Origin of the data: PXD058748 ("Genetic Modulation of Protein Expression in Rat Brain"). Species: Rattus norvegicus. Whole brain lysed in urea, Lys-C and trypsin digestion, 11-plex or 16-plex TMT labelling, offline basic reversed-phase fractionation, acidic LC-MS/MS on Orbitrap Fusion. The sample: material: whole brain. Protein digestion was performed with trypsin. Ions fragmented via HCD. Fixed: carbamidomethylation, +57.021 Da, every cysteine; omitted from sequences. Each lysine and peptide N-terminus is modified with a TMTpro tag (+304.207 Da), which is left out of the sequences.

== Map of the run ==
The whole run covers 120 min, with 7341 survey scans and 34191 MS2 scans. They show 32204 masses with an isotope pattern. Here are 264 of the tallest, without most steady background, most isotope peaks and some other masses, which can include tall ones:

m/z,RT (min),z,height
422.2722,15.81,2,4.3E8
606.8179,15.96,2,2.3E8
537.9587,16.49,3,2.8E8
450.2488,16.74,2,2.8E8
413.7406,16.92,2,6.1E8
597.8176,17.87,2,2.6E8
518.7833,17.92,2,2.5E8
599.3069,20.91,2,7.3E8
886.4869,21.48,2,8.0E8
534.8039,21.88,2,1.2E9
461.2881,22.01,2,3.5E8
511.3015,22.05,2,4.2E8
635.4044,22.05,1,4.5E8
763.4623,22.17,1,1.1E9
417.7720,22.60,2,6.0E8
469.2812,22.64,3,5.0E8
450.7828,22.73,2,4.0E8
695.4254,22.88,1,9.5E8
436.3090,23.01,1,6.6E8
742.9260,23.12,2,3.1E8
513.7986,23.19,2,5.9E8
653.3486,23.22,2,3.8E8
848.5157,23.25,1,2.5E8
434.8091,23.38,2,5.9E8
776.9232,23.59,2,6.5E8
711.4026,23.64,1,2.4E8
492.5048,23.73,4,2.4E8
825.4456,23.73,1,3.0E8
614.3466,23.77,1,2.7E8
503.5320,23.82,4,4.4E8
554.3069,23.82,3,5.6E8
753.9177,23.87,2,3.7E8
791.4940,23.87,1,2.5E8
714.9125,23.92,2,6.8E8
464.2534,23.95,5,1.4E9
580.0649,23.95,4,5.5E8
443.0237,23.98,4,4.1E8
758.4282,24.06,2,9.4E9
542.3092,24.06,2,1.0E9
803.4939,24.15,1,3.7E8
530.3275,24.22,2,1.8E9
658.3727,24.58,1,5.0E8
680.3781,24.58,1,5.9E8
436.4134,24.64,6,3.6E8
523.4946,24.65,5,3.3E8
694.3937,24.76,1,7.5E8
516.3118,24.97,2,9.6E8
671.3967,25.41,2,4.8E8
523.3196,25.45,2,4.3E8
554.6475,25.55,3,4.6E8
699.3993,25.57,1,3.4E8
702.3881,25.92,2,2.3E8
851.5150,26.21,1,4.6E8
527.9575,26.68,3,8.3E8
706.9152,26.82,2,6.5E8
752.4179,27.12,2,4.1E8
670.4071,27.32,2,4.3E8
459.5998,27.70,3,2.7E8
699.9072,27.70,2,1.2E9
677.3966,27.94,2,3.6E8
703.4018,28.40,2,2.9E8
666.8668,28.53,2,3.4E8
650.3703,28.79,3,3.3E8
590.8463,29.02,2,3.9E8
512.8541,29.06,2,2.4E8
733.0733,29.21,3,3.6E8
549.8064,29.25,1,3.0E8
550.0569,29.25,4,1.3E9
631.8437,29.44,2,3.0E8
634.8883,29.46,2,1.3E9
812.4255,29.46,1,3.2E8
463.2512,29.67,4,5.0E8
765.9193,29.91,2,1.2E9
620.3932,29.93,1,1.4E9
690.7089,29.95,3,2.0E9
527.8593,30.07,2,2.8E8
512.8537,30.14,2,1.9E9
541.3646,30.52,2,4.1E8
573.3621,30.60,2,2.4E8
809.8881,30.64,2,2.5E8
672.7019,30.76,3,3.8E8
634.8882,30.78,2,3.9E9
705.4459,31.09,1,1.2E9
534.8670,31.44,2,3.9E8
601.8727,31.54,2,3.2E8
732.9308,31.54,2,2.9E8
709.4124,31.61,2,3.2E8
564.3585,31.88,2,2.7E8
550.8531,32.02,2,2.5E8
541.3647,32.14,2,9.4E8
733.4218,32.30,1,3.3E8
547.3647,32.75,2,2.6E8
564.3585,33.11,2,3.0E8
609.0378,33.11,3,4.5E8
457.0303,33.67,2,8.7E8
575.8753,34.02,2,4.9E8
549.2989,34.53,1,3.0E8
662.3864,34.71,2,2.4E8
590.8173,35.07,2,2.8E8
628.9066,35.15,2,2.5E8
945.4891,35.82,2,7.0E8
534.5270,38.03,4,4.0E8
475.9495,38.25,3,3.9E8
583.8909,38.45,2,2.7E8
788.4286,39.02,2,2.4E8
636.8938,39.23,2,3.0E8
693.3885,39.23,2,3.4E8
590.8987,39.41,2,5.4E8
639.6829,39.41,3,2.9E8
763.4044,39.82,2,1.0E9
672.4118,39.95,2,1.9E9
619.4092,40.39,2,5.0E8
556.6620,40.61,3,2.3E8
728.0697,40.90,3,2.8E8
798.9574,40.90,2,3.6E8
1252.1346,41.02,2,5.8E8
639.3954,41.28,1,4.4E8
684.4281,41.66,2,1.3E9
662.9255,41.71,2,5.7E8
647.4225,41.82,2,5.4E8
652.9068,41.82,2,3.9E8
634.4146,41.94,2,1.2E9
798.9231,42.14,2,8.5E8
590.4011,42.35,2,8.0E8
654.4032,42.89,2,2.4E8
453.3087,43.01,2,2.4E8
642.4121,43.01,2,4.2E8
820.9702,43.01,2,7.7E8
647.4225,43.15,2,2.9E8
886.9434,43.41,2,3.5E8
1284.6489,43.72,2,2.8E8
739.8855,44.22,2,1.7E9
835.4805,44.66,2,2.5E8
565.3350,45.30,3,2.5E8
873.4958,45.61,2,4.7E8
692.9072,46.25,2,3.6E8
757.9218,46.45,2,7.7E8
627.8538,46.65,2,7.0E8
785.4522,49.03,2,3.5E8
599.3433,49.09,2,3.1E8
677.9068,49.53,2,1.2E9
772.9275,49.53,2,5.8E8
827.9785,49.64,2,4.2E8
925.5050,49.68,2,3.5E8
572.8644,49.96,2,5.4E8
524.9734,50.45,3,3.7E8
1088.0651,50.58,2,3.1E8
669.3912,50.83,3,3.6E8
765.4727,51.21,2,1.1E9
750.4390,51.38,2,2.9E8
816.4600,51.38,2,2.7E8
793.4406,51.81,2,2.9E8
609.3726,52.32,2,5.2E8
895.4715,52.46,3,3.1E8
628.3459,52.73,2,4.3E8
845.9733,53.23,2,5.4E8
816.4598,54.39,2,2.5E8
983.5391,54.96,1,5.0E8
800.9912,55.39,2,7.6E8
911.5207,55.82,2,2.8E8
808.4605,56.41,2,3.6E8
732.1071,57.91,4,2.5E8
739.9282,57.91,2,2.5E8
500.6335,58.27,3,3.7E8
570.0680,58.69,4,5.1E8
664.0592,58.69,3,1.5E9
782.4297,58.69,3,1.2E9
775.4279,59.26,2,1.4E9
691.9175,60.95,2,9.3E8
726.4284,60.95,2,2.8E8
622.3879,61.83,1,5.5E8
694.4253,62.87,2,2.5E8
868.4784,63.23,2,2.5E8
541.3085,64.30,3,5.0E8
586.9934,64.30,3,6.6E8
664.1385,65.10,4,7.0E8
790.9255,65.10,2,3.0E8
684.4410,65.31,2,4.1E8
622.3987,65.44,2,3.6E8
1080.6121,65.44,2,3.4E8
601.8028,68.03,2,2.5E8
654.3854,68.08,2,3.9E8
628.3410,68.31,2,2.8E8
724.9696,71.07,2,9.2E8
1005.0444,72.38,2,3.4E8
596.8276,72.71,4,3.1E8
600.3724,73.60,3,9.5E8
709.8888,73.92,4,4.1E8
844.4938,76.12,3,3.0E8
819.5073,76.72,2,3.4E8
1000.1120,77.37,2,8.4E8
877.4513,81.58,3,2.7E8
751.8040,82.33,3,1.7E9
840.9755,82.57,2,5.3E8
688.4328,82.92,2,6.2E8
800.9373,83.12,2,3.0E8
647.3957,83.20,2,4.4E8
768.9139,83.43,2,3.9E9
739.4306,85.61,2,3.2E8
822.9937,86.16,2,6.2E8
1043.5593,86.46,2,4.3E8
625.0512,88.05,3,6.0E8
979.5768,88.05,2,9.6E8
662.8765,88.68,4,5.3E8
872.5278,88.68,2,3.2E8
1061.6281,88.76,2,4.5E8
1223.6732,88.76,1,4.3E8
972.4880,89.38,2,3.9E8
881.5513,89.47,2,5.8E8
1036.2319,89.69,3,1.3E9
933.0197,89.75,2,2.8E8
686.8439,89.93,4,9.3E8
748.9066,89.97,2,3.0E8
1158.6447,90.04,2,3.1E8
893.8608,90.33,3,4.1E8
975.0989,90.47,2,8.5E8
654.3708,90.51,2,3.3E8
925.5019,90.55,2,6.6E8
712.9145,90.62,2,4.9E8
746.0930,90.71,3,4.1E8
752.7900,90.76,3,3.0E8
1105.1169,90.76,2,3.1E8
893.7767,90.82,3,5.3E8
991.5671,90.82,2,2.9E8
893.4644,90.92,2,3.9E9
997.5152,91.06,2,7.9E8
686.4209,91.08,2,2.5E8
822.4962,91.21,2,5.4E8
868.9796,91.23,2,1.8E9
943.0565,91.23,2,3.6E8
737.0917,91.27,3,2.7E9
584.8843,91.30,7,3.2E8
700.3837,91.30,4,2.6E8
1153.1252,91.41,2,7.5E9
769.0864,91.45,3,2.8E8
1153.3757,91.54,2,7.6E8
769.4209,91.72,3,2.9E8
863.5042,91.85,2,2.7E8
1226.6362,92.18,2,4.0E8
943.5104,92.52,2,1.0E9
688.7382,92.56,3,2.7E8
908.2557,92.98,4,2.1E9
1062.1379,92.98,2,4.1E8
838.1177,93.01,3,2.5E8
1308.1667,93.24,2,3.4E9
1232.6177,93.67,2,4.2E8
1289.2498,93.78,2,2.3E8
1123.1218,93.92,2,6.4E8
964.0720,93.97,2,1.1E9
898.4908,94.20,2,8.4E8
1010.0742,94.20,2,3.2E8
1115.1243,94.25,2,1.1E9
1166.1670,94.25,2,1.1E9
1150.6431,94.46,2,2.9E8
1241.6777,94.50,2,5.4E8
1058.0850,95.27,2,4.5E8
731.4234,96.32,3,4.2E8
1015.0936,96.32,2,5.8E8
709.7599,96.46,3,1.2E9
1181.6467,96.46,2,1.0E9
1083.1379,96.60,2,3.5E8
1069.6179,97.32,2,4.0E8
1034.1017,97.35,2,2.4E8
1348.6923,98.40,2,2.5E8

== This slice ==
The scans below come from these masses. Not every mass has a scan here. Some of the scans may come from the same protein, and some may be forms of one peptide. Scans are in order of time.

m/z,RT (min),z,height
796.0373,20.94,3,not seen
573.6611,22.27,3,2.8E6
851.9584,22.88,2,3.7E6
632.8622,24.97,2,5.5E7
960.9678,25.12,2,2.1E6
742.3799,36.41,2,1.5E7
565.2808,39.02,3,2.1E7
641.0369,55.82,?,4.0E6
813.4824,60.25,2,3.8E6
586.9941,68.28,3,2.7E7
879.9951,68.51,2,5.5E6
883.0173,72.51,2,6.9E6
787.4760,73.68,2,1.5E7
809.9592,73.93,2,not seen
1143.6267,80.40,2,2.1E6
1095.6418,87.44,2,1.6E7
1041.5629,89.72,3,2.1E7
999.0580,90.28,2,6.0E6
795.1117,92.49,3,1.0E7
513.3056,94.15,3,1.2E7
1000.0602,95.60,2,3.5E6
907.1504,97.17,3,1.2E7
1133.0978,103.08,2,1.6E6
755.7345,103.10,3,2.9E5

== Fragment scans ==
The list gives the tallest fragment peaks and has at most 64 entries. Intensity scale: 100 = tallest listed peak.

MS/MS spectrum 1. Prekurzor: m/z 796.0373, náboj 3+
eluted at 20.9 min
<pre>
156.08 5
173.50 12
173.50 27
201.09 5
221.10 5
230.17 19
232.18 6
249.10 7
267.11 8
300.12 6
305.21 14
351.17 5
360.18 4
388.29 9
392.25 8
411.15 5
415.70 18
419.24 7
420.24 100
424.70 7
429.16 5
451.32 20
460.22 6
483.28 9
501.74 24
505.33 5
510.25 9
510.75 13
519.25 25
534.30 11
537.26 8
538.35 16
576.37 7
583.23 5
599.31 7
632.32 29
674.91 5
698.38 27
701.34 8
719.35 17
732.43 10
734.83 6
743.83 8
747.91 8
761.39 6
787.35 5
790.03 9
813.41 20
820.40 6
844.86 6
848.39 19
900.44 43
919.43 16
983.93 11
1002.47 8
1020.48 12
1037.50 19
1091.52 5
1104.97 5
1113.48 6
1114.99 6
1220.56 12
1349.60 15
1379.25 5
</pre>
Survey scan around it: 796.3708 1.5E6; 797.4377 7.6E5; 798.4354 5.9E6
Candidate: DPDSEATAEEHSDCSK
Confidence: confident, 99%
Source protein: Centrosomal protein of 97 kDa (Cep97, D4AC95)
Annotation:
int(EA)	201.09
int(EH-H2O)	249.10
int(EH)	267.11
int(PDS)	300.12
tag ion	305.21
a1	392.25
b1	420.24
int(PDSE)	429.16
y1	451.32
y6-H2O++	510.25
y6-NH3++	510.75
y6++	519.25
y2	538.35
b3	632.32
y3	698.38
b4-H2O	701.34
b4	719.35
b11-H2O++	734.83
b11++	743.83
b12++	787.35
precursor-H2O+++	790.03
y4	813.41
a5	820.40
b13++	844.86
b5	848.39
y5	900.44
b6	919.43
y15++	983.93
b7-H2O	1002.47
b7	1020.48
y6	1037.50
b8	1091.52
b9	1220.56
b10	1349.60

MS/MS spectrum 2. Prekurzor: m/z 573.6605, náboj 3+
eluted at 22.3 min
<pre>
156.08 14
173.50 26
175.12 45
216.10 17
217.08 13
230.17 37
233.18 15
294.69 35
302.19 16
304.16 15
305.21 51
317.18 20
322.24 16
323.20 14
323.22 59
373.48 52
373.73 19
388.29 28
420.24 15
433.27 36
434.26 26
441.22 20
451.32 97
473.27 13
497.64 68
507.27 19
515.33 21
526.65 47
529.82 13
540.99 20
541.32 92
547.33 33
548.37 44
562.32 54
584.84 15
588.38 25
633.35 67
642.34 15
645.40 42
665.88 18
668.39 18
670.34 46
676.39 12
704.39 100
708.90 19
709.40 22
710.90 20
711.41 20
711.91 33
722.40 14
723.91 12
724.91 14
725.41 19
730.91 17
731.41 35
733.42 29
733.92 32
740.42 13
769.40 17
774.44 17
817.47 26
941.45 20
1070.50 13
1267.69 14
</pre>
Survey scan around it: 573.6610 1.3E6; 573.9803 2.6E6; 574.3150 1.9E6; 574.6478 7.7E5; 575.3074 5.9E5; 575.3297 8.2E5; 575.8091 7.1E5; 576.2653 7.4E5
Candidate: EQAALQEGHK
Confidence: confident, 99%
Source protein: Large neutral amino acids transporter small subunit 4 (Slc43a2, A0A8I6AUR9)
Annotation:
y2++	294.69
tag ion	305.21
y3++	323.20
b1	434.26
y1	451.32
b2	562.32
y2	588.38
b3	633.35
y3	645.40
a4	676.39
b4	704.39
y4	774.44
b5	817.47

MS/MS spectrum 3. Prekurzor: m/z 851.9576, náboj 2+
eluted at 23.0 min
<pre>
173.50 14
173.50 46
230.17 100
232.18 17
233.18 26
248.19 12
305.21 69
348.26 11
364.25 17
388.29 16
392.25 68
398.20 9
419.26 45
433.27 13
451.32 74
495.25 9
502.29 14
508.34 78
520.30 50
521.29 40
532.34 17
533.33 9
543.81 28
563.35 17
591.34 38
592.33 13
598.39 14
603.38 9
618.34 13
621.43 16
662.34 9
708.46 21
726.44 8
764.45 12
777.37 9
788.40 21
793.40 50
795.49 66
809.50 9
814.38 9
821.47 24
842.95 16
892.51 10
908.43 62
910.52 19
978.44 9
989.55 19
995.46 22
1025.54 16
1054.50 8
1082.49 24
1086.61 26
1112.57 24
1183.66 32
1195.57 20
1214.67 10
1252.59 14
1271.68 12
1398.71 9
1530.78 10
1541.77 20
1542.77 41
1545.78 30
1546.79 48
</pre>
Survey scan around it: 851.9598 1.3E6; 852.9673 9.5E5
Candidate: SQASDDSSLGK
Confidence: confident, 99%
Source protein: GATOR1 complex protein DEPDC5 (Depdc5, A0A8I5YBC5)
Annotation:
tag ion	305.21
a1	364.25
b1	392.25
y1	451.32
b2-H2O	502.29
y2	508.34
b2	520.30
a3	563.35
b3	591.34
y3	621.43
y4	708.46
b5	793.40
y5	795.49
precursor-H2O++	842.95
y6-H2O	892.51
b6	908.43
y6	910.52
b7	995.46
y7	1025.54
a8	1054.50
b8	1082.49
y8	1112.57
b9	1195.57
b10	1252.59

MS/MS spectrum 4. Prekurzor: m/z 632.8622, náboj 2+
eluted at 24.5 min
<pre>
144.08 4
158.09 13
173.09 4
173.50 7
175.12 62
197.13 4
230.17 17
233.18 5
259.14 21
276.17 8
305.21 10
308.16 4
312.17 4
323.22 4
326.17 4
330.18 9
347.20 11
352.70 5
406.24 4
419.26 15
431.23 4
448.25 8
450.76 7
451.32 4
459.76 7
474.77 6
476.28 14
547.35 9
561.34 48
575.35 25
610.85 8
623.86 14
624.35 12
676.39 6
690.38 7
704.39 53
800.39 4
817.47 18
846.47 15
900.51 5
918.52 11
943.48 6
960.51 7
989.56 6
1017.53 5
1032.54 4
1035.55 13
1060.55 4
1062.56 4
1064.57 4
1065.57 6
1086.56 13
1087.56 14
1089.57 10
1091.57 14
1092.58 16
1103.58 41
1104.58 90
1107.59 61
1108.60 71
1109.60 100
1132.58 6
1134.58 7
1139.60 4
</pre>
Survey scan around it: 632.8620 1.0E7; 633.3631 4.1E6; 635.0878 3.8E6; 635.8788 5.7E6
Candidate: NGVELTATR
Confidence: confident, 99%
Source protein: Neuroplastin (Nptn, P97546)
Annotation:
y1-NH3	158.09
y1	175.12
y2-NH3	259.14
y2	276.17
tag ion	305.21
y3-NH3	330.18
y3	347.20
b1	419.26
y4-NH3	431.23
y4	448.25
b2	476.28
a3	547.35
y5	561.34
b3	575.35
precursor-H2O++	623.86
precursor-NH3++	624.35
a4	676.39
y6	690.38
b4	704.39
b5	817.47
y8	846.47
b6-H2O	900.51
b6	918.52
b7	989.56

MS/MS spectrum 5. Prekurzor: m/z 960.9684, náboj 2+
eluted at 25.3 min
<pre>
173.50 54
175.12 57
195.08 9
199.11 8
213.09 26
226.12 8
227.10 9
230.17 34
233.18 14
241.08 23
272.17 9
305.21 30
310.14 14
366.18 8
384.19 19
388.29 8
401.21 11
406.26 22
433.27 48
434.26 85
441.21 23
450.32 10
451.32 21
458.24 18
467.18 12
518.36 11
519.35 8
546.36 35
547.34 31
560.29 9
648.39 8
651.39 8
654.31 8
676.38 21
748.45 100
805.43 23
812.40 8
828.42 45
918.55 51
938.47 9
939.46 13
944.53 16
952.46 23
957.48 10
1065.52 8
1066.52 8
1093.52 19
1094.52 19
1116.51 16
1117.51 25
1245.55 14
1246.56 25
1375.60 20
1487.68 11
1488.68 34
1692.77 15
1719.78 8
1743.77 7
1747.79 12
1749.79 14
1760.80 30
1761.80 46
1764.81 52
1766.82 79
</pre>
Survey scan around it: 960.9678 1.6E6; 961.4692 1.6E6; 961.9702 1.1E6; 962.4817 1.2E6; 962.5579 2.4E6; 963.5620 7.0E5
Candidate: ELEECQPATTGPER
Confidence: confident, 99%
Source protein: Immunoglobulin superfamily, DCC subclass, member 4 (Igdcc4, A0ABK0LS12)
Annotation:
y1	175.12
tag ion	305.21
y3-NH3	384.19
y3	401.21
a1	406.26
b1	434.26
y4-NH3	441.21
y4	458.24
a2	519.35
b2	547.34
a3	648.39
b3	676.38
b4	805.43
y8	828.42
y9-H2O	938.47
y9-NH3	939.46
precursor-NH3++	952.46
a6	1065.52
a6 M+1	1066.52
b6	1093.52
b6 M+1	1094.52
y10	1116.51
y11	1245.55
y13	1487.68

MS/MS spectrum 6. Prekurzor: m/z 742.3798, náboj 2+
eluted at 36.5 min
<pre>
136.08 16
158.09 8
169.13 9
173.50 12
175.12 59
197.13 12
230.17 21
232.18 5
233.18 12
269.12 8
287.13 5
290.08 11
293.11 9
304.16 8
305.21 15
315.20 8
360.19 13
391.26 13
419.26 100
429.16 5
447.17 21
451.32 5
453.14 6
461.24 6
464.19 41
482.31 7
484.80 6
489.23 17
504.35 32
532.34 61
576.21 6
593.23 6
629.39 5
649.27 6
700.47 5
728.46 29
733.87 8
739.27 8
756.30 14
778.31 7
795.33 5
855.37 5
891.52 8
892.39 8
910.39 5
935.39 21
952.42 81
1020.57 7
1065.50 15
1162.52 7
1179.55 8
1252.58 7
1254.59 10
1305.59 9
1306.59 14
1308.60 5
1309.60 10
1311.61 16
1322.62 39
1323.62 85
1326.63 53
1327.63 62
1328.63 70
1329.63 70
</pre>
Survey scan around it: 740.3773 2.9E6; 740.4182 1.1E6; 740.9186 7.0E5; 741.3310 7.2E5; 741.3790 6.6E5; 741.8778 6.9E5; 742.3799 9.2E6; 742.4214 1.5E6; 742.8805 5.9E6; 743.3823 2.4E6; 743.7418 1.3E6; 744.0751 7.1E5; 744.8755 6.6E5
Candidate: NIPVYECER
Confidence: confident, 99%
Source protein: Interferon-inducible double-stranded RNA-dependent protein kinase activator A (Prkra, Q4V8C7)
Annotation:
immonium Y	136.08
y1-NH3	158.09
int(PV-CO)	169.13
y1	175.12
int(PV)	197.13
y2-NH3	287.13
int(EC)	290.08
int(YE)	293.11
y2	304.16
tag ion	305.21
int(PVY)	360.19
a1	391.26
b1	419.26
y3-NH3	447.17
int(YEC)	453.14
y3	464.19
int(PVYE)	489.23
a2	504.35
b2	532.34
y4-NH3	576.21
y4	593.23
b3	629.39
int(PVYEC)	649.27
a4	700.47
b4	728.46
precursor-NH3++	733.87
y5-NH3	739.27
y5	756.30
int(PVYECE)	778.31
y6	855.37
b5	891.52
y7-NH3	935.39
y7	952.42
b6	1020.57
y8	1065.50

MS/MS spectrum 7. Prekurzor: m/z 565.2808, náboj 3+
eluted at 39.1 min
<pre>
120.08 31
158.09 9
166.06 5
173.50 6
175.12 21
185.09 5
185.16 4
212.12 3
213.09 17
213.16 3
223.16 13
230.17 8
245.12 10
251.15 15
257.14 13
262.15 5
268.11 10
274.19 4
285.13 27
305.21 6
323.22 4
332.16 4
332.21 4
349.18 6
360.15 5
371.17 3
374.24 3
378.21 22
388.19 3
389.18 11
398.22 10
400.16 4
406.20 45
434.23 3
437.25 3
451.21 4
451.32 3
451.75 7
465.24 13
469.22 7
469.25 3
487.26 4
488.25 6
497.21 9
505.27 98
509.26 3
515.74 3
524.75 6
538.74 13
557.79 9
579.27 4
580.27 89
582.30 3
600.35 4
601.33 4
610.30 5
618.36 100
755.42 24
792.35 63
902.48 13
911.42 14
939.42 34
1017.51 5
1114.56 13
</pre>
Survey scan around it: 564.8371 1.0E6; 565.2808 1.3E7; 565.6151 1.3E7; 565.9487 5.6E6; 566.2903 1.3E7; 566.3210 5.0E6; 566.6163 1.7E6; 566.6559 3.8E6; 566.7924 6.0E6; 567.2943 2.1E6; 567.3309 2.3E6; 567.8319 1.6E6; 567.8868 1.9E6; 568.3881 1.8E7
Candidate: CDPDFHLVGSSR
Confidence: confident, 99%
Source protein: Gamma-aminobutyric acid type B receptor subunit 1 (Gabbr1, Q9Z0U4)
Annotation:
immonium F	120.08
y1-NH3	158.09
y1	175.12
int(DP-CO)	185.09
int(LV-CO)	185.16
int(DP)	213.09
int(LV)	213.16
int(HL-CO)	223.16
y2-NH3	245.12
int(HL)	251.15
int(FH-CO)	257.14
y2	262.15
int(FH)	285.13
tag ion	305.21
y3-NH3	332.16
y3	349.18
int(PDF)	360.15
y7++	378.21
y4-H2O	388.19
y4-NH3	389.18
int(FHL)	398.22
int(DFH)	400.16
y4	406.20
a1	437.25
y8++	451.75
b1	465.24
y5-H2O	487.26
y5-NH3	488.25
int(PDFH)	497.21
y5	505.27
y9++	509.26
b6++	538.74
y10++	557.79
b2	580.27
y6-H2O	600.35
y6-NH3	601.33
int(PDFHL)	610.30
y6	618.36
y7	755.42
b4	792.35
y8	902.48
a5	911.42
b5	939.42
y9	1017.51
y10	1114.56

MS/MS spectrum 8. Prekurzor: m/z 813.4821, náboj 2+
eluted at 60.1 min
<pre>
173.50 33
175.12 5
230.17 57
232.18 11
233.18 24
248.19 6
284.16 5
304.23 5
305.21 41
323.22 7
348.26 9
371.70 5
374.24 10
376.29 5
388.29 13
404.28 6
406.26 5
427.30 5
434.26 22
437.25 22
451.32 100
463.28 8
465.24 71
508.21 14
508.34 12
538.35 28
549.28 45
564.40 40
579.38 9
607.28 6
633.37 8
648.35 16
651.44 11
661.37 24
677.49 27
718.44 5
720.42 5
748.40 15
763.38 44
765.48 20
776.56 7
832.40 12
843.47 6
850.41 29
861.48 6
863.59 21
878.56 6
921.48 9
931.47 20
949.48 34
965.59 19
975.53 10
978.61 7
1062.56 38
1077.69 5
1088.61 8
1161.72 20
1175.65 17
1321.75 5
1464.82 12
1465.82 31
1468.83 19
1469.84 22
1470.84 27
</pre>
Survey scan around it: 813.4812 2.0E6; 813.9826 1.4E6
Candidate: CPVSINLSK
Confidence: confident, 99%
Source protein: Pericentriolar material 1 (Pcm1, A0A8I5ZUW5)
Annotation:
int(PVS)	284.16
tag ion	305.21
y4-H2O++	374.24
a1	437.25
y1	451.32
b1	465.24
y2	538.35
a3	633.37
y3	651.44
b3	661.37
b4	748.40
y4	765.48
b5-H2O	843.47
b5	861.48
y5	878.56
y6	965.59
b6	975.53
b7	1088.61
y8	1161.72
b8	1175.65

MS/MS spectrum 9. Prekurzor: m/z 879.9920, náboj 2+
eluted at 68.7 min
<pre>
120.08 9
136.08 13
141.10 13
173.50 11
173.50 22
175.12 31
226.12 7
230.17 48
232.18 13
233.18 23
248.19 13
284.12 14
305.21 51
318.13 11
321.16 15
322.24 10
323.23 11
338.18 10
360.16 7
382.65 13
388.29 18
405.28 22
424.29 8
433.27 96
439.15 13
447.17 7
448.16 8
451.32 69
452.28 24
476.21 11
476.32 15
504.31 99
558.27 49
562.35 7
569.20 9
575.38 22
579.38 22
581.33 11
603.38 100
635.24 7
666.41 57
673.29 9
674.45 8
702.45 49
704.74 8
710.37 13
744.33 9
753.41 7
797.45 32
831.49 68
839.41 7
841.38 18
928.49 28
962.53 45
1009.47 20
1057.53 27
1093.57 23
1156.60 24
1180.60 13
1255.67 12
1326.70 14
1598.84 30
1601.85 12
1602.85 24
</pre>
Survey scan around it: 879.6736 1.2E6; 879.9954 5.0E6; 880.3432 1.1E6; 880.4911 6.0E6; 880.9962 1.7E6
Candidate: QAVVEMMSQK
Confidence: confident, 99%
Source protein: Prefoldin subunit 5 (Pfdn5, B5DFN4)
Annotation:
tag ion	305.21
int(VEM)	360.16
a1	405.28
b1	433.27
y1	451.32
a2	476.32
b2	504.31
y2-NH3	562.35
a3	575.38
y2	579.38
b3	603.38
y3	666.41
a4	674.45
b4	702.45
y4	797.45
b5	831.49
y5	928.49
b6	962.53
y6	1057.53
b7	1093.57
y7	1156.60
b8	1180.60
y8	1255.67
y9	1326.70

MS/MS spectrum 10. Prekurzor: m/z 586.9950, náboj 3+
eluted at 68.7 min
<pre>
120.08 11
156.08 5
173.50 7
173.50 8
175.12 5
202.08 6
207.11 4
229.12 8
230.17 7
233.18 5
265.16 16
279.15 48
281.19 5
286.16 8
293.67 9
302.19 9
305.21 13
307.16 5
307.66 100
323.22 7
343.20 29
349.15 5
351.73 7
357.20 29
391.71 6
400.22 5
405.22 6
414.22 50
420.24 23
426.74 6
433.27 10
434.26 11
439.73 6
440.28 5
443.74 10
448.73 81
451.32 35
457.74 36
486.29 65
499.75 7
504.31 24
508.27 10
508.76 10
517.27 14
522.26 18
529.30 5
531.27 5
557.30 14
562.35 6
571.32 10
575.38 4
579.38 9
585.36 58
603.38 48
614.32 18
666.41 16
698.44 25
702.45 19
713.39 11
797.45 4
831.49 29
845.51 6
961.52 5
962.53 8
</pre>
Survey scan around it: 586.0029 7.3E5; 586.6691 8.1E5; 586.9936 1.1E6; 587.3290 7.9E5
The same neutral mass as scan 9, at another charge and at about the same time. Recurring here: that scan's b3, b4, b5, b6, y1, y2, y3 and y4.
Candidate: QAVVEMMSQK
Confidence: confident, 99%
Source protein: Prefoldin subunit 5 (Pfdn5, B5DFN4)
Annotation:
tag ion	305.21
b1	433.27
y1	451.32
b2	504.31
y2-NH3	562.35
a3	575.38
y2	579.38
b3	603.38
y3	666.41
b4	702.45
y4	797.45
b5	831.49
b6	962.53

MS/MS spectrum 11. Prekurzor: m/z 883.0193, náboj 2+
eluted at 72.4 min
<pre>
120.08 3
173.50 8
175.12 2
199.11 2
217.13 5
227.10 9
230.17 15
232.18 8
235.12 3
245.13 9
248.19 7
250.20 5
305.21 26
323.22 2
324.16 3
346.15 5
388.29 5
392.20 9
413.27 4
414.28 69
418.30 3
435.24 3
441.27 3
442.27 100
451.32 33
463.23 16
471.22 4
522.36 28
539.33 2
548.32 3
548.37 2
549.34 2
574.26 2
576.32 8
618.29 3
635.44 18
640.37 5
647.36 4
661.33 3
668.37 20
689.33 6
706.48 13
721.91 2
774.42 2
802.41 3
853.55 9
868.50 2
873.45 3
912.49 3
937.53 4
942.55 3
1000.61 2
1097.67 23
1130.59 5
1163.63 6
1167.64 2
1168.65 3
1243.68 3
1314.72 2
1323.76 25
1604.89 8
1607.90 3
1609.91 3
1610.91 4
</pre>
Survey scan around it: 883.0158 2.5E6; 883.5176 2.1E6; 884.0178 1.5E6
Candidate: HPEPFFALAK
Confidence: confident, 99%
Source protein: NAD-dependent protein deacetylase (Sirt2, A6J9K9)
Annotation:
immonium F	120.08
int(PE-CO)	199.11
int(PF-CO)	217.13
int(PE)	227.10
int(PF)	245.13
tag ion	305.21
int(PEP)	324.16
int(PFF)	392.20
a1	414.28
b1	442.27
y1	451.32
int(PFFA)	463.23
int(PEPF)	471.22
y2	522.36
b2	539.33
y7++	549.34
int(PFFAL)	576.32
int(PEPFF)	618.29
y3	635.44
a3	640.37
int(PFFALA)	647.36
b3	668.37
int(PEPFFA)	689.33
y4	706.48
y5	853.55
b5	912.49
y6	1000.61
y7	1097.67
b7	1130.59
b8	1243.68
b9	1314.72
y9	1323.76

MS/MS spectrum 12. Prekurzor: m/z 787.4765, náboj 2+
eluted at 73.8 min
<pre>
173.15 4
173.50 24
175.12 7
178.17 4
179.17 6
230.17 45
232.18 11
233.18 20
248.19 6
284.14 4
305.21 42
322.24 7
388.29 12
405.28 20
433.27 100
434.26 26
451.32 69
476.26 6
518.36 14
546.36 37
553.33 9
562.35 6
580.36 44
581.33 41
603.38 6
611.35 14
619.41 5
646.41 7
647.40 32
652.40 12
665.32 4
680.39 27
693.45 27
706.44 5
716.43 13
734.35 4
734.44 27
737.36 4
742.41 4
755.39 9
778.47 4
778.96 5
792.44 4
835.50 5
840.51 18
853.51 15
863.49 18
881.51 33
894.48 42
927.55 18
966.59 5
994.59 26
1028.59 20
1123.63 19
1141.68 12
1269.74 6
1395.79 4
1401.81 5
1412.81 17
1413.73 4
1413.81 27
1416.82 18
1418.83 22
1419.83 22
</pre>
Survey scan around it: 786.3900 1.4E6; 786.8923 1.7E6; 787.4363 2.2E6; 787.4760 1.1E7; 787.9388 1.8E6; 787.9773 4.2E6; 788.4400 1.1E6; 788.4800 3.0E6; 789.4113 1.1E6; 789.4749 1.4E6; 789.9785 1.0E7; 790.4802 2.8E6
Candidate: QLTSFIEK
Confidence: confident, 99%
Source protein: Vitamin D-binding protein (Gc, P04276)
Annotation:
tag ion	305.21
a1	405.28
b1	433.27
y1	451.32
a2	518.36
b2	546.36
y2-H2O	562.35
y2	580.36
a3	619.41
b3	647.40
y3	693.45
a4	706.44
b4-H2O	716.43
b4	734.44
precursor-H2O++	778.47
precursor-NH3++	778.96
y4	840.51
a5	853.51
b5-H2O	863.49
b5	881.51
y5	927.55
a6	966.59
b6	994.59
y6	1028.59
b7	1123.63
y7	1141.68

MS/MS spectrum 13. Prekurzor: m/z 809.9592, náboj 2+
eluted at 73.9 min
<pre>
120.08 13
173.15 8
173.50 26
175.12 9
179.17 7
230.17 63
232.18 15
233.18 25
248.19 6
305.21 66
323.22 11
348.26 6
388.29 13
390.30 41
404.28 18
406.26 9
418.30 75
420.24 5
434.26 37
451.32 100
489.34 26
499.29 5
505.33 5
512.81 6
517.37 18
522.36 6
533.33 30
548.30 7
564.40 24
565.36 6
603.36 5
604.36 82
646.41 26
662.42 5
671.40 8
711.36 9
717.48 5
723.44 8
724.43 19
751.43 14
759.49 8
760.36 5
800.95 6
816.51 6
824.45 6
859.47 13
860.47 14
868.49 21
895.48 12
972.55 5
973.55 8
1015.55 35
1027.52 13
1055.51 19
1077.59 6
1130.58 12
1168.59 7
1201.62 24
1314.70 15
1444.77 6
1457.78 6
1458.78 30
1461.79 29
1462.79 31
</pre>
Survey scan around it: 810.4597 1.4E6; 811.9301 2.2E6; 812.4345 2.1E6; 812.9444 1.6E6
Candidate: LADFGSCLK
Confidence: confident, 99%
Source protein: Serine/threonine-protein kinase MRCK beta (Cdc42bpb, Q7TT49) (or a close relative)
Annotation:
immonium F	120.08
tag ion	305.21
a1	390.30
b1	418.30
y1	451.32
b2	489.34
y2	564.40
b3	604.36
a4	723.44
y3	724.43
b4	751.43
precursor-H2O++	800.95
y5	868.49
b6	895.48
y6	1015.55
a7	1027.52
b7	1055.51
y7	1130.58
b8	1168.59
y8	1201.62

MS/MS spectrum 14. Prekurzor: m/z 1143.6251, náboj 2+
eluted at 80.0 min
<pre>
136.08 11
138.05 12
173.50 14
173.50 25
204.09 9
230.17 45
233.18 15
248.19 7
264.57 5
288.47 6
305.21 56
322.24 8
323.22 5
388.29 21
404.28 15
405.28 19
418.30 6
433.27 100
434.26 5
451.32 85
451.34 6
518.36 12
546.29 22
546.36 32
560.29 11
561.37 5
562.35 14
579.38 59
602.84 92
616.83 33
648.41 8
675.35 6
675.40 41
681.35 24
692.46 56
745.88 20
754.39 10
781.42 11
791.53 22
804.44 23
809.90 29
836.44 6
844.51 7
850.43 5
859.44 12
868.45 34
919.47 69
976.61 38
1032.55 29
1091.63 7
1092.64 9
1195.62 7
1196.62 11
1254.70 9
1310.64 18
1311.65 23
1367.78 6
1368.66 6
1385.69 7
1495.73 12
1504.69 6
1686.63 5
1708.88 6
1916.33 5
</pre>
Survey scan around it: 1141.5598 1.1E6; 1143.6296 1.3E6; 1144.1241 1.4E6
Candidate: QLEEDLYDGQVLQK
Confidence: confident, 99%
Source protein: Parvin, beta (Parvb, A0A8I5Y6N4)
Annotation:
immonium Y	136.08
tag ion	305.21
a1	405.28
b1	433.27
y1	451.32
a2	518.36
b2	546.36
y2-H2O	561.37
y2-NH3	562.35
y2	579.38
b3	675.40
y3	692.46
y4	791.53
b4	804.44
b5	919.47
y6	976.61
b6	1032.55
y7	1091.63
y7 M+1	1092.64
b7	1195.62
y8	1254.70
b8	1310.64
b8 M+1	1311.65
y9	1367.78
b10	1495.73

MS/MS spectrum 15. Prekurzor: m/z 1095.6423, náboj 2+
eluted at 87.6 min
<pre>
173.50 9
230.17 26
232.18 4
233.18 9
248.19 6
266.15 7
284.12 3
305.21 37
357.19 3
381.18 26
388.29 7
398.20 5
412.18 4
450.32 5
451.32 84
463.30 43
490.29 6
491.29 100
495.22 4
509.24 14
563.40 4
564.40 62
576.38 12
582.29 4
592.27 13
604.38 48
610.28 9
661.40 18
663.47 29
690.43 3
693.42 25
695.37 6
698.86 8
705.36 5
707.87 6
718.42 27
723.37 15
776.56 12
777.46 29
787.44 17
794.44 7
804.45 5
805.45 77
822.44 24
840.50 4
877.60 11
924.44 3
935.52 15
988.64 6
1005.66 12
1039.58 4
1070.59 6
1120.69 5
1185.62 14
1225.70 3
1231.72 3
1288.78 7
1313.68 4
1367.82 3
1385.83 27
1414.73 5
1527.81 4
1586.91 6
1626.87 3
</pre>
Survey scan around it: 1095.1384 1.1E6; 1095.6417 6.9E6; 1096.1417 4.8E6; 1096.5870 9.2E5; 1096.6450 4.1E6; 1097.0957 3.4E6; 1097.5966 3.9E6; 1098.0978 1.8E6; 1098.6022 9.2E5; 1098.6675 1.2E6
Candidate: WIGGSPPADQTLVIK
Confidence: confident, 99%
Source protein: Gamma-aminobutyric acid type B receptor subunit 1 (Gabbr1, Q9Z0U4)
Annotation:
int(PPA)	266.15
int(PAD)	284.12
tag ion	305.21
int(PPAD)	381.18
int(PADQ)	412.18
y1	451.32
a1	463.30
b1	491.29
int(PPADQ)	509.24
y2	564.40
a2	576.38
b2	604.38
int(PPADQT)	610.28
b3	661.40
y3	663.47
a4	690.43
y10++	693.42
b4	718.42
y4	776.56
a5	777.46
b5-H2O	787.44
b5	805.45
y5	877.60
y6-NH3	988.64
y6	1005.66
b8	1070.59
y7	1120.69
b9	1185.62
y9	1288.78
b10	1313.68
y10-H2O	1367.82
y10	1385.83
b11	1414.73
b12	1527.81
y13	1586.91
b13	1626.87

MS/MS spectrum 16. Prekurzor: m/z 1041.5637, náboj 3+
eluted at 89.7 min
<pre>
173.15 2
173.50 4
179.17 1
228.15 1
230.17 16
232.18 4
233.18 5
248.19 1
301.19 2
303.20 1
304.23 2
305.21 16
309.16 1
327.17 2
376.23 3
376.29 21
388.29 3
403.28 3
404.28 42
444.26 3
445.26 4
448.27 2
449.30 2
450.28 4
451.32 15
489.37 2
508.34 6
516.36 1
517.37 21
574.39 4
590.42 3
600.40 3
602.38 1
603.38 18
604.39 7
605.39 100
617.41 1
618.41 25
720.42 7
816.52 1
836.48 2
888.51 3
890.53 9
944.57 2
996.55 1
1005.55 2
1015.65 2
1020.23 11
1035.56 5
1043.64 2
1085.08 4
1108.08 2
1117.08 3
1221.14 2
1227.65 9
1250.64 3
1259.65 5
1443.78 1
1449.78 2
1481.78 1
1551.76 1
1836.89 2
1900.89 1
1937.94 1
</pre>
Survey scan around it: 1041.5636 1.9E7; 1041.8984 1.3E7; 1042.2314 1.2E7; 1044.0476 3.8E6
Candidate: VLTPTQVM[Oxidation]NRPSSISWDGLDPGK
Confidence: confident, 99%
Source protein: Phosphatidylethanolamine-binding protein 1 (Pebp1, P31044)
Annotation:
y3++	303.20
tag ion	305.21
int(PTQ-H2O)	309.16
int(PTQ)	327.17
a1	376.29
b1	404.28
y1	451.32
a2	489.37
y2	508.34
b2	517.37
a3	590.42
b3-H2O	600.40
y3	605.39
b3	618.41
y4	720.42
b5	816.52
y6	890.53
b6	944.57
y7	1005.55
a7	1015.65
precursor-CH4SO+++	1020.23
precursor-H2O+++	1035.56
b7	1043.64
b17-H2O++	1108.08
b17++	1117.08
b20-H2O++	1250.64
b20++	1259.65

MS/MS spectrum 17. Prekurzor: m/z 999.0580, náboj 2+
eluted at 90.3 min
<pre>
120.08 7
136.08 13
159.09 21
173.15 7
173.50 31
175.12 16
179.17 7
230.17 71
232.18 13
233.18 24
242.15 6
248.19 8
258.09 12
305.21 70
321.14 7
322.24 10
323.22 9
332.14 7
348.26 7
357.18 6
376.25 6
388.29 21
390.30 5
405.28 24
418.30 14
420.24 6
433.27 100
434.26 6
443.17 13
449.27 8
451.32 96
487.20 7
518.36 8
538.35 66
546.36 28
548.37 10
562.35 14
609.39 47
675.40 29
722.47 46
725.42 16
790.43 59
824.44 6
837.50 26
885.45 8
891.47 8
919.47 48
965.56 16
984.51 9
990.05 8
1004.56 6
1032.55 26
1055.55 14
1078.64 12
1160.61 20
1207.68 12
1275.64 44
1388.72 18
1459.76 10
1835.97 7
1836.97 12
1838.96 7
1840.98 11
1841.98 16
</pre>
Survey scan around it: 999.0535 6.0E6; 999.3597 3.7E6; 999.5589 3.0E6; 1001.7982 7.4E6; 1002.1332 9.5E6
Candidate: QLEDELQDLASK
Confidence: confident, 99%
Source protein: Serine/threonine-protein kinase MRCK beta (Cdc42bpb, Q7TT49)
Annotation:
int(LQ)	242.15
tag ion	305.21
int(LQD)	357.18
a1	405.28
b1	433.27
y1	451.32
int(LEDE)	487.20
a2	518.36
y2	538.35
b2	546.36
y3	609.39
b3	675.40
y4	722.47
b4	790.43
y5	837.50
a5	891.47
b5	919.47
y6	965.56
precursor-H2O++	990.05
a6	1004.56
b6	1032.55
y7	1078.64
b7	1160.61
y8	1207.68
b8	1275.64
b9	1388.72
b10	1459.76

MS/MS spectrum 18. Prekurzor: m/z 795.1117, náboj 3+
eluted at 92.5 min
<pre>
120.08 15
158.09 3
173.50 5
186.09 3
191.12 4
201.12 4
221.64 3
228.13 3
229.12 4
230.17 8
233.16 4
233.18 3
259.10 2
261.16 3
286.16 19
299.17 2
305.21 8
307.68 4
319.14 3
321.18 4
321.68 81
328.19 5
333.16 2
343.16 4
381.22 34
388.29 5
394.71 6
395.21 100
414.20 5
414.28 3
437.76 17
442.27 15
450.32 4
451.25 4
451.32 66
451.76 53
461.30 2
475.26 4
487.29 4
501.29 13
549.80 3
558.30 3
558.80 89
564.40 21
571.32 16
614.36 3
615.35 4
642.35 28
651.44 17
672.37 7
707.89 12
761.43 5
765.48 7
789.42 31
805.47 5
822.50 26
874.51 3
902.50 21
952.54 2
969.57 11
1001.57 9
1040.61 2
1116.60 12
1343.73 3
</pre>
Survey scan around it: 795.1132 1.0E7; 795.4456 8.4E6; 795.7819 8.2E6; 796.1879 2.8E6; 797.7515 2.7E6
Candidate: HEAFLVDLNAFGNSIK
Confidence: confident, 99%
Source protein: Spectrin alpha chain, erythrocytic 1 (Spta1, D4A678)
Annotation:
immonium F	120.08
int(NA-CO)	158.09
int(NA)	186.09
int(SI)	201.12
b1++	221.64
int(LN)	228.13
int(DL)	229.12
int(FL-CO)	233.16
int(GNS)	259.10
int(FL)	261.16
b2++	286.16
int(LNA)	299.17
tag ion	305.21
int(FGN)	319.14
b3++	321.68
int(LVD)	328.19
int(NAF)	333.16
int(DLN)	343.16
b4++	395.21
int(DLNA)	414.20
a1	414.28
b1	442.27
y1	451.32
b5++	451.76
int(FLVD)	475.26
b6++	501.29
b7-H2O++	549.80
b7++	558.80
y2	564.40
b2	571.32
a3	614.36
b8++	615.35
b3	642.35
y3	651.44
b9++	672.37
b10++	707.89
a4	761.43
y4	765.48
b4	789.42
y5-NH3	805.47
y5	822.50
a5	874.51
b5	902.50
y6-NH3	952.54
y6	969.57
b6	1001.57
y7	1040.61
b7	1116.60
b9	1343.73

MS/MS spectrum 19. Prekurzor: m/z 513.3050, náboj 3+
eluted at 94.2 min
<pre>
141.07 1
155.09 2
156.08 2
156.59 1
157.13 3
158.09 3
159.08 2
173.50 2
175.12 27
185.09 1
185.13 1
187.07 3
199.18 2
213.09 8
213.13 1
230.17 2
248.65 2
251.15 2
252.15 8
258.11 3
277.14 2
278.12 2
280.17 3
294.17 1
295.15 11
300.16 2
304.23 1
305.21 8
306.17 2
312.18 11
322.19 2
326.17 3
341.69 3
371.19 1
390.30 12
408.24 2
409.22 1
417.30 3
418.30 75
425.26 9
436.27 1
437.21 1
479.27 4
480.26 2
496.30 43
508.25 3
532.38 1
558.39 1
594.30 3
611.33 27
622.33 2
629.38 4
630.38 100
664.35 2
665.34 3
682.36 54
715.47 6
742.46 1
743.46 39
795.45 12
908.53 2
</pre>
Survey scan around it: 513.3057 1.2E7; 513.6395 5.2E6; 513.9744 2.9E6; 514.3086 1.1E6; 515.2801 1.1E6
Candidate: LPDLIADALHR
Confidence: confident, 99%
Source protein: Neurexin-2 (Nrxn2, Q63374)
Annotation:
y2++	156.59
int(IA-CO)	157.13
y1-NH3	158.09
int(AD-CO)	159.08
y1	175.12
int(PD-CO)	185.09
int(IA)	185.13
int(AD)	187.07
int(PD)	213.09
y3++	213.13
y4++	248.65
int(LH)	251.15
int(ADA)	258.11
y2-H2O	294.17
y2-NH3	295.15
int(IAD)	300.16
tag ion	305.21
y5++	306.17
y2	312.18
int(ALH)	322.19
int(PDL)	326.17
y6++	341.69
int(IADA)	371.19
a1	390.30
y3-NH3	408.24
b1	418.30
y3	425.26
int(DALH)	437.21
y4-NH3	479.27
y4	496.30
y5-NH3	594.30
y5	611.33
b3	630.38
y6-H2O	664.35
y6-NH3	665.34
y6	682.36
a4	715.47
b4	743.46
y7	795.45
y8	908.53

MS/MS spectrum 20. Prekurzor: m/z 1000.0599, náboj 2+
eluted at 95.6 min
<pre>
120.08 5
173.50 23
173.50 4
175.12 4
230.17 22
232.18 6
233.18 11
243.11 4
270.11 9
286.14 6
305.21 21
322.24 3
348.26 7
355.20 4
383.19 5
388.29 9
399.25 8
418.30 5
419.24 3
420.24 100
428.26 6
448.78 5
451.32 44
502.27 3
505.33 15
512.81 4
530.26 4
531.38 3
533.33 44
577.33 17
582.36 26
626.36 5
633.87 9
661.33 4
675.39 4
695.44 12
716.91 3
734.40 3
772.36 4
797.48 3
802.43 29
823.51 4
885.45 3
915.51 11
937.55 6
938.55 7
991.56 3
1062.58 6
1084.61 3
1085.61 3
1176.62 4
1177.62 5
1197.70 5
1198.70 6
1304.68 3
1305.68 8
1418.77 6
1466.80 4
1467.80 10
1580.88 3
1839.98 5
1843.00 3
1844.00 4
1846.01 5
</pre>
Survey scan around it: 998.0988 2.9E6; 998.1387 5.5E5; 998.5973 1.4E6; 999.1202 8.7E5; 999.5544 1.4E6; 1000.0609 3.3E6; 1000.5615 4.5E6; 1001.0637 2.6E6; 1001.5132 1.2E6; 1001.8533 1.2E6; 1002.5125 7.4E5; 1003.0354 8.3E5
Candidate: DLPGDLFNQLMK
Confidence: confident, 99%
Source protein: Trafficking protein particle complex subunit 13 (Trappc13, Q5M887)
Annotation:
immonium F	120.08
int(NQ)	243.11
int(PGD)	270.11
int(GDL)	286.14
tag ion	305.21
int(LPGD)	383.19
b1	420.24
y1	451.32
a2	505.33
int(PGDLF)	530.26
b2	533.33
y2	582.36
y3	695.44
b5	802.43
y4	823.51
b6	915.51
y5	937.55
y5 M+1	938.55
precursor-NH3++	991.56
b7	1062.58
y6	1084.61
y6 M+1	1085.61
b8	1176.62
y7	1197.70
y7 M+1	1198.70
b9	1304.68
y10	1466.80

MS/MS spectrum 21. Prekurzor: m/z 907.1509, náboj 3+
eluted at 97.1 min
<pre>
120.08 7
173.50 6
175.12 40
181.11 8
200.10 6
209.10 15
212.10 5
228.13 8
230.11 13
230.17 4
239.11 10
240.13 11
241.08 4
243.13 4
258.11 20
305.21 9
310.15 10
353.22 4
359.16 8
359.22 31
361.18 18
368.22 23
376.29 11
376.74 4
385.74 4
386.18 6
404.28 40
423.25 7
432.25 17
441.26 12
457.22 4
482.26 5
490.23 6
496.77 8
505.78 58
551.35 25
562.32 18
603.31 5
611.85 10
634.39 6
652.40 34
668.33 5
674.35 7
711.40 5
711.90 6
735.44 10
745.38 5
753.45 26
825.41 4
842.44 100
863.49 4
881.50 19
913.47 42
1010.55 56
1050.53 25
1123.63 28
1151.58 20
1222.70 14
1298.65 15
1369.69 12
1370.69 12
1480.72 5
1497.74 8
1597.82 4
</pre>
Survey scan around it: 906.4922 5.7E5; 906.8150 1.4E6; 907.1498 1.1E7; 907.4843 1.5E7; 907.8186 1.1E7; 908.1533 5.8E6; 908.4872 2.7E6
Candidate: VFTTQELVQAFTHAPAALEADR
Confidence: confident, 99%
Source protein: Activator of 90 kDa heat shock protein ATPase homolog 1 (Ahsa1, M0R811)
Annotation:
immonium F	120.08
y1	175.12
int(HA-CO)	181.11
int(QA)	200.10
int(HA)	209.10
int(TQ-H2O)	212.10
int(VQ)	228.13
int(TQ)	230.11
int(TH)	239.11
int(APA)	240.13
int(EL)	243.13
int(QE)	258.11
tag ion	305.21
int(THA)	310.15
int(PAAL)	353.22
int(TQE)	359.16
y3	361.18
a1	376.29
int(FTH)	386.18
b1	404.28
int(AFTH)	457.22
int(PAALE)	482.26
y4	490.23
b2	551.35
y5	603.31
b3-H2O	634.39
b3	652.40
y6	674.35
b4-H2O	735.44
y7	745.38
b4	753.45
y8-NH3	825.41
y8	842.44
b5-H2O	863.49
b5	881.50
y9	913.47
b6	1010.55
y10	1050.53
b7	1123.63
y11	1151.58
b8	1222.70
y12	1298.65
y13	1369.69
y13 M+1	1370.69
y14-NH3	1480.72
y14	1497.74

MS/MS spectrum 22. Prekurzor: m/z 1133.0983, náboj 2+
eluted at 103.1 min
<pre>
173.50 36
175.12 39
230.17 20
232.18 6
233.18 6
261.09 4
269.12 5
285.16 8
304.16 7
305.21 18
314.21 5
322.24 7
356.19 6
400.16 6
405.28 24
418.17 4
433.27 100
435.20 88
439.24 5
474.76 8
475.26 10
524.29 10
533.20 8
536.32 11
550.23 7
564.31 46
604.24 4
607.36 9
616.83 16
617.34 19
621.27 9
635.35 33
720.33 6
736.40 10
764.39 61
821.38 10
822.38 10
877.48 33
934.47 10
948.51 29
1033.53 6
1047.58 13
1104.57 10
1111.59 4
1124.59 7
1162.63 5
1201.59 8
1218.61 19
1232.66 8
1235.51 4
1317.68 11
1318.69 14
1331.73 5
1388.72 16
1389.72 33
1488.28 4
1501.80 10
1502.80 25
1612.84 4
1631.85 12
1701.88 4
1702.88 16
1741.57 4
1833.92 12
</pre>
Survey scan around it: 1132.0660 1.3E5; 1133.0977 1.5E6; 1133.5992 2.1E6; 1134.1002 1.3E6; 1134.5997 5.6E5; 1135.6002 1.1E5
Candidate: QMAEIAVNAVLTVADMER
Confidence: confident, 99%
Source protein: T-complex protein 1 subunit epsilon (Cct5, Q68FQ0)
Annotation:
y1	175.12
int(ME)	261.09
int(AVN)	285.16
y2	304.16
tag ion	305.21
int(VLT)	314.21
int(AVNA)	356.19
a1	405.28
y3-NH3	418.17
b1	433.27
y3	435.20
y4-NH3	533.20
a2	536.32
y4	550.23
b2	564.31
y5-NH3	604.24
a3	607.36
b3-H2O	617.34
y5	621.27
b3	635.35
y6	720.33
a4	736.40
b4	764.39
y7	821.38
y7 M+1	822.38
b5	877.48
y8	934.47
b6	948.51
y9	1033.53
b7	1047.58
y10	1104.57
precursor-NH3++	1124.59
y11-NH3	1201.59
y11	1218.61
b9	1232.66
y12	1317.68
y12 M+1	1318.69
b10	1331.73
y13	1388.72
y14	1501.80
y15-H2O	1612.84
y16	1701.88

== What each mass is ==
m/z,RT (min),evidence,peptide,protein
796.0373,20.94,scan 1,DPDSEATAEEHSDCSK,Cep97
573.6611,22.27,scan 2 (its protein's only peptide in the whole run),EQAALQEGHK,Slc43a2 (rests on one peptide)
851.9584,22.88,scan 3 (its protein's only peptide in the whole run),SQASDDSSLGK,Depdc5 (rests on one peptide)
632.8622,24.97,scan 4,NGVELTATR,Nptn
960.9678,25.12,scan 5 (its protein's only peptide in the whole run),ELEECQPATTGPER,Igdcc4 (rests on one peptide)
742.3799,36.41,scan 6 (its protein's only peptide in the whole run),NIPVYECER,Prkra (rests on one peptide)
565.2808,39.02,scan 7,CDPDFHLVGSSR,Gabbr1
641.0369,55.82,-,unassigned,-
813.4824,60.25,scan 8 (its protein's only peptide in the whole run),CPVSINLSK,Pcm1 (rests on one peptide)
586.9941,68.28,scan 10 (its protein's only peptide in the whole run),QAVVEMMSQK,Pfdn5 (rests on one peptide)
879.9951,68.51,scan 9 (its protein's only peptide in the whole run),QAVVEMMSQK,Pfdn5 (rests on one peptide)
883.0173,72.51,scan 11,HPEPFFALAK,Sirt2
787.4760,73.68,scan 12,QLTSFIEK,Gc
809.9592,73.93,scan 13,LADFGSCLK,Cdc42bpb (or a close relative)
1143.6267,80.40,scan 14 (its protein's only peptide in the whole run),QLEEDLYDGQVLQK,Parvb (rests on one peptide)
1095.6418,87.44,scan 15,WIGGSPPADQTLVIK,Gabbr1
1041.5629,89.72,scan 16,VLTPTQVM[Oxidation]NRPSSISWDGLDPGK,Pebp1
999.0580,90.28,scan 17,QLEDELQDLASK,Cdc42bpb
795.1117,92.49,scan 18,HEAFLVDLNAFGNSIK,Spta1
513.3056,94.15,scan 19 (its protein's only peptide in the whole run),LPDLIADALHR,Nrxn2 (rests on one peptide)
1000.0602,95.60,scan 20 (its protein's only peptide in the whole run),DLPGDLFNQLMK,Trappc13 (rests on one peptide)
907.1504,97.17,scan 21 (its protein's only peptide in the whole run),VFTTQELVQAFTHAPAALEADR,Ahsa1 (rests on one peptide)
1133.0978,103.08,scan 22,QMAEIAVNAVLTVADMER,Cct5
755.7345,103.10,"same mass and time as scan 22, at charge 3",QMAEIAVNAVLTVADMER,Cct5

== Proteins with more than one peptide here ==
- Scans 7 and 15: 2 peptides of Gamma-aminobutyric acid type B receptor subunit 1 (Gabbr1, Q9Z0U4). These scans cover residues 130-141 and 567-581 of its 960 residues.
- Scans 13 and 17: 2 peptides of Serine/threonine-protein kinase MRCK beta (Cdc42bpb, Q7TT49). These scans cover residues 216-224 and 796-807 of its 1713 residues. 1 of the peptides could also come from a close relative.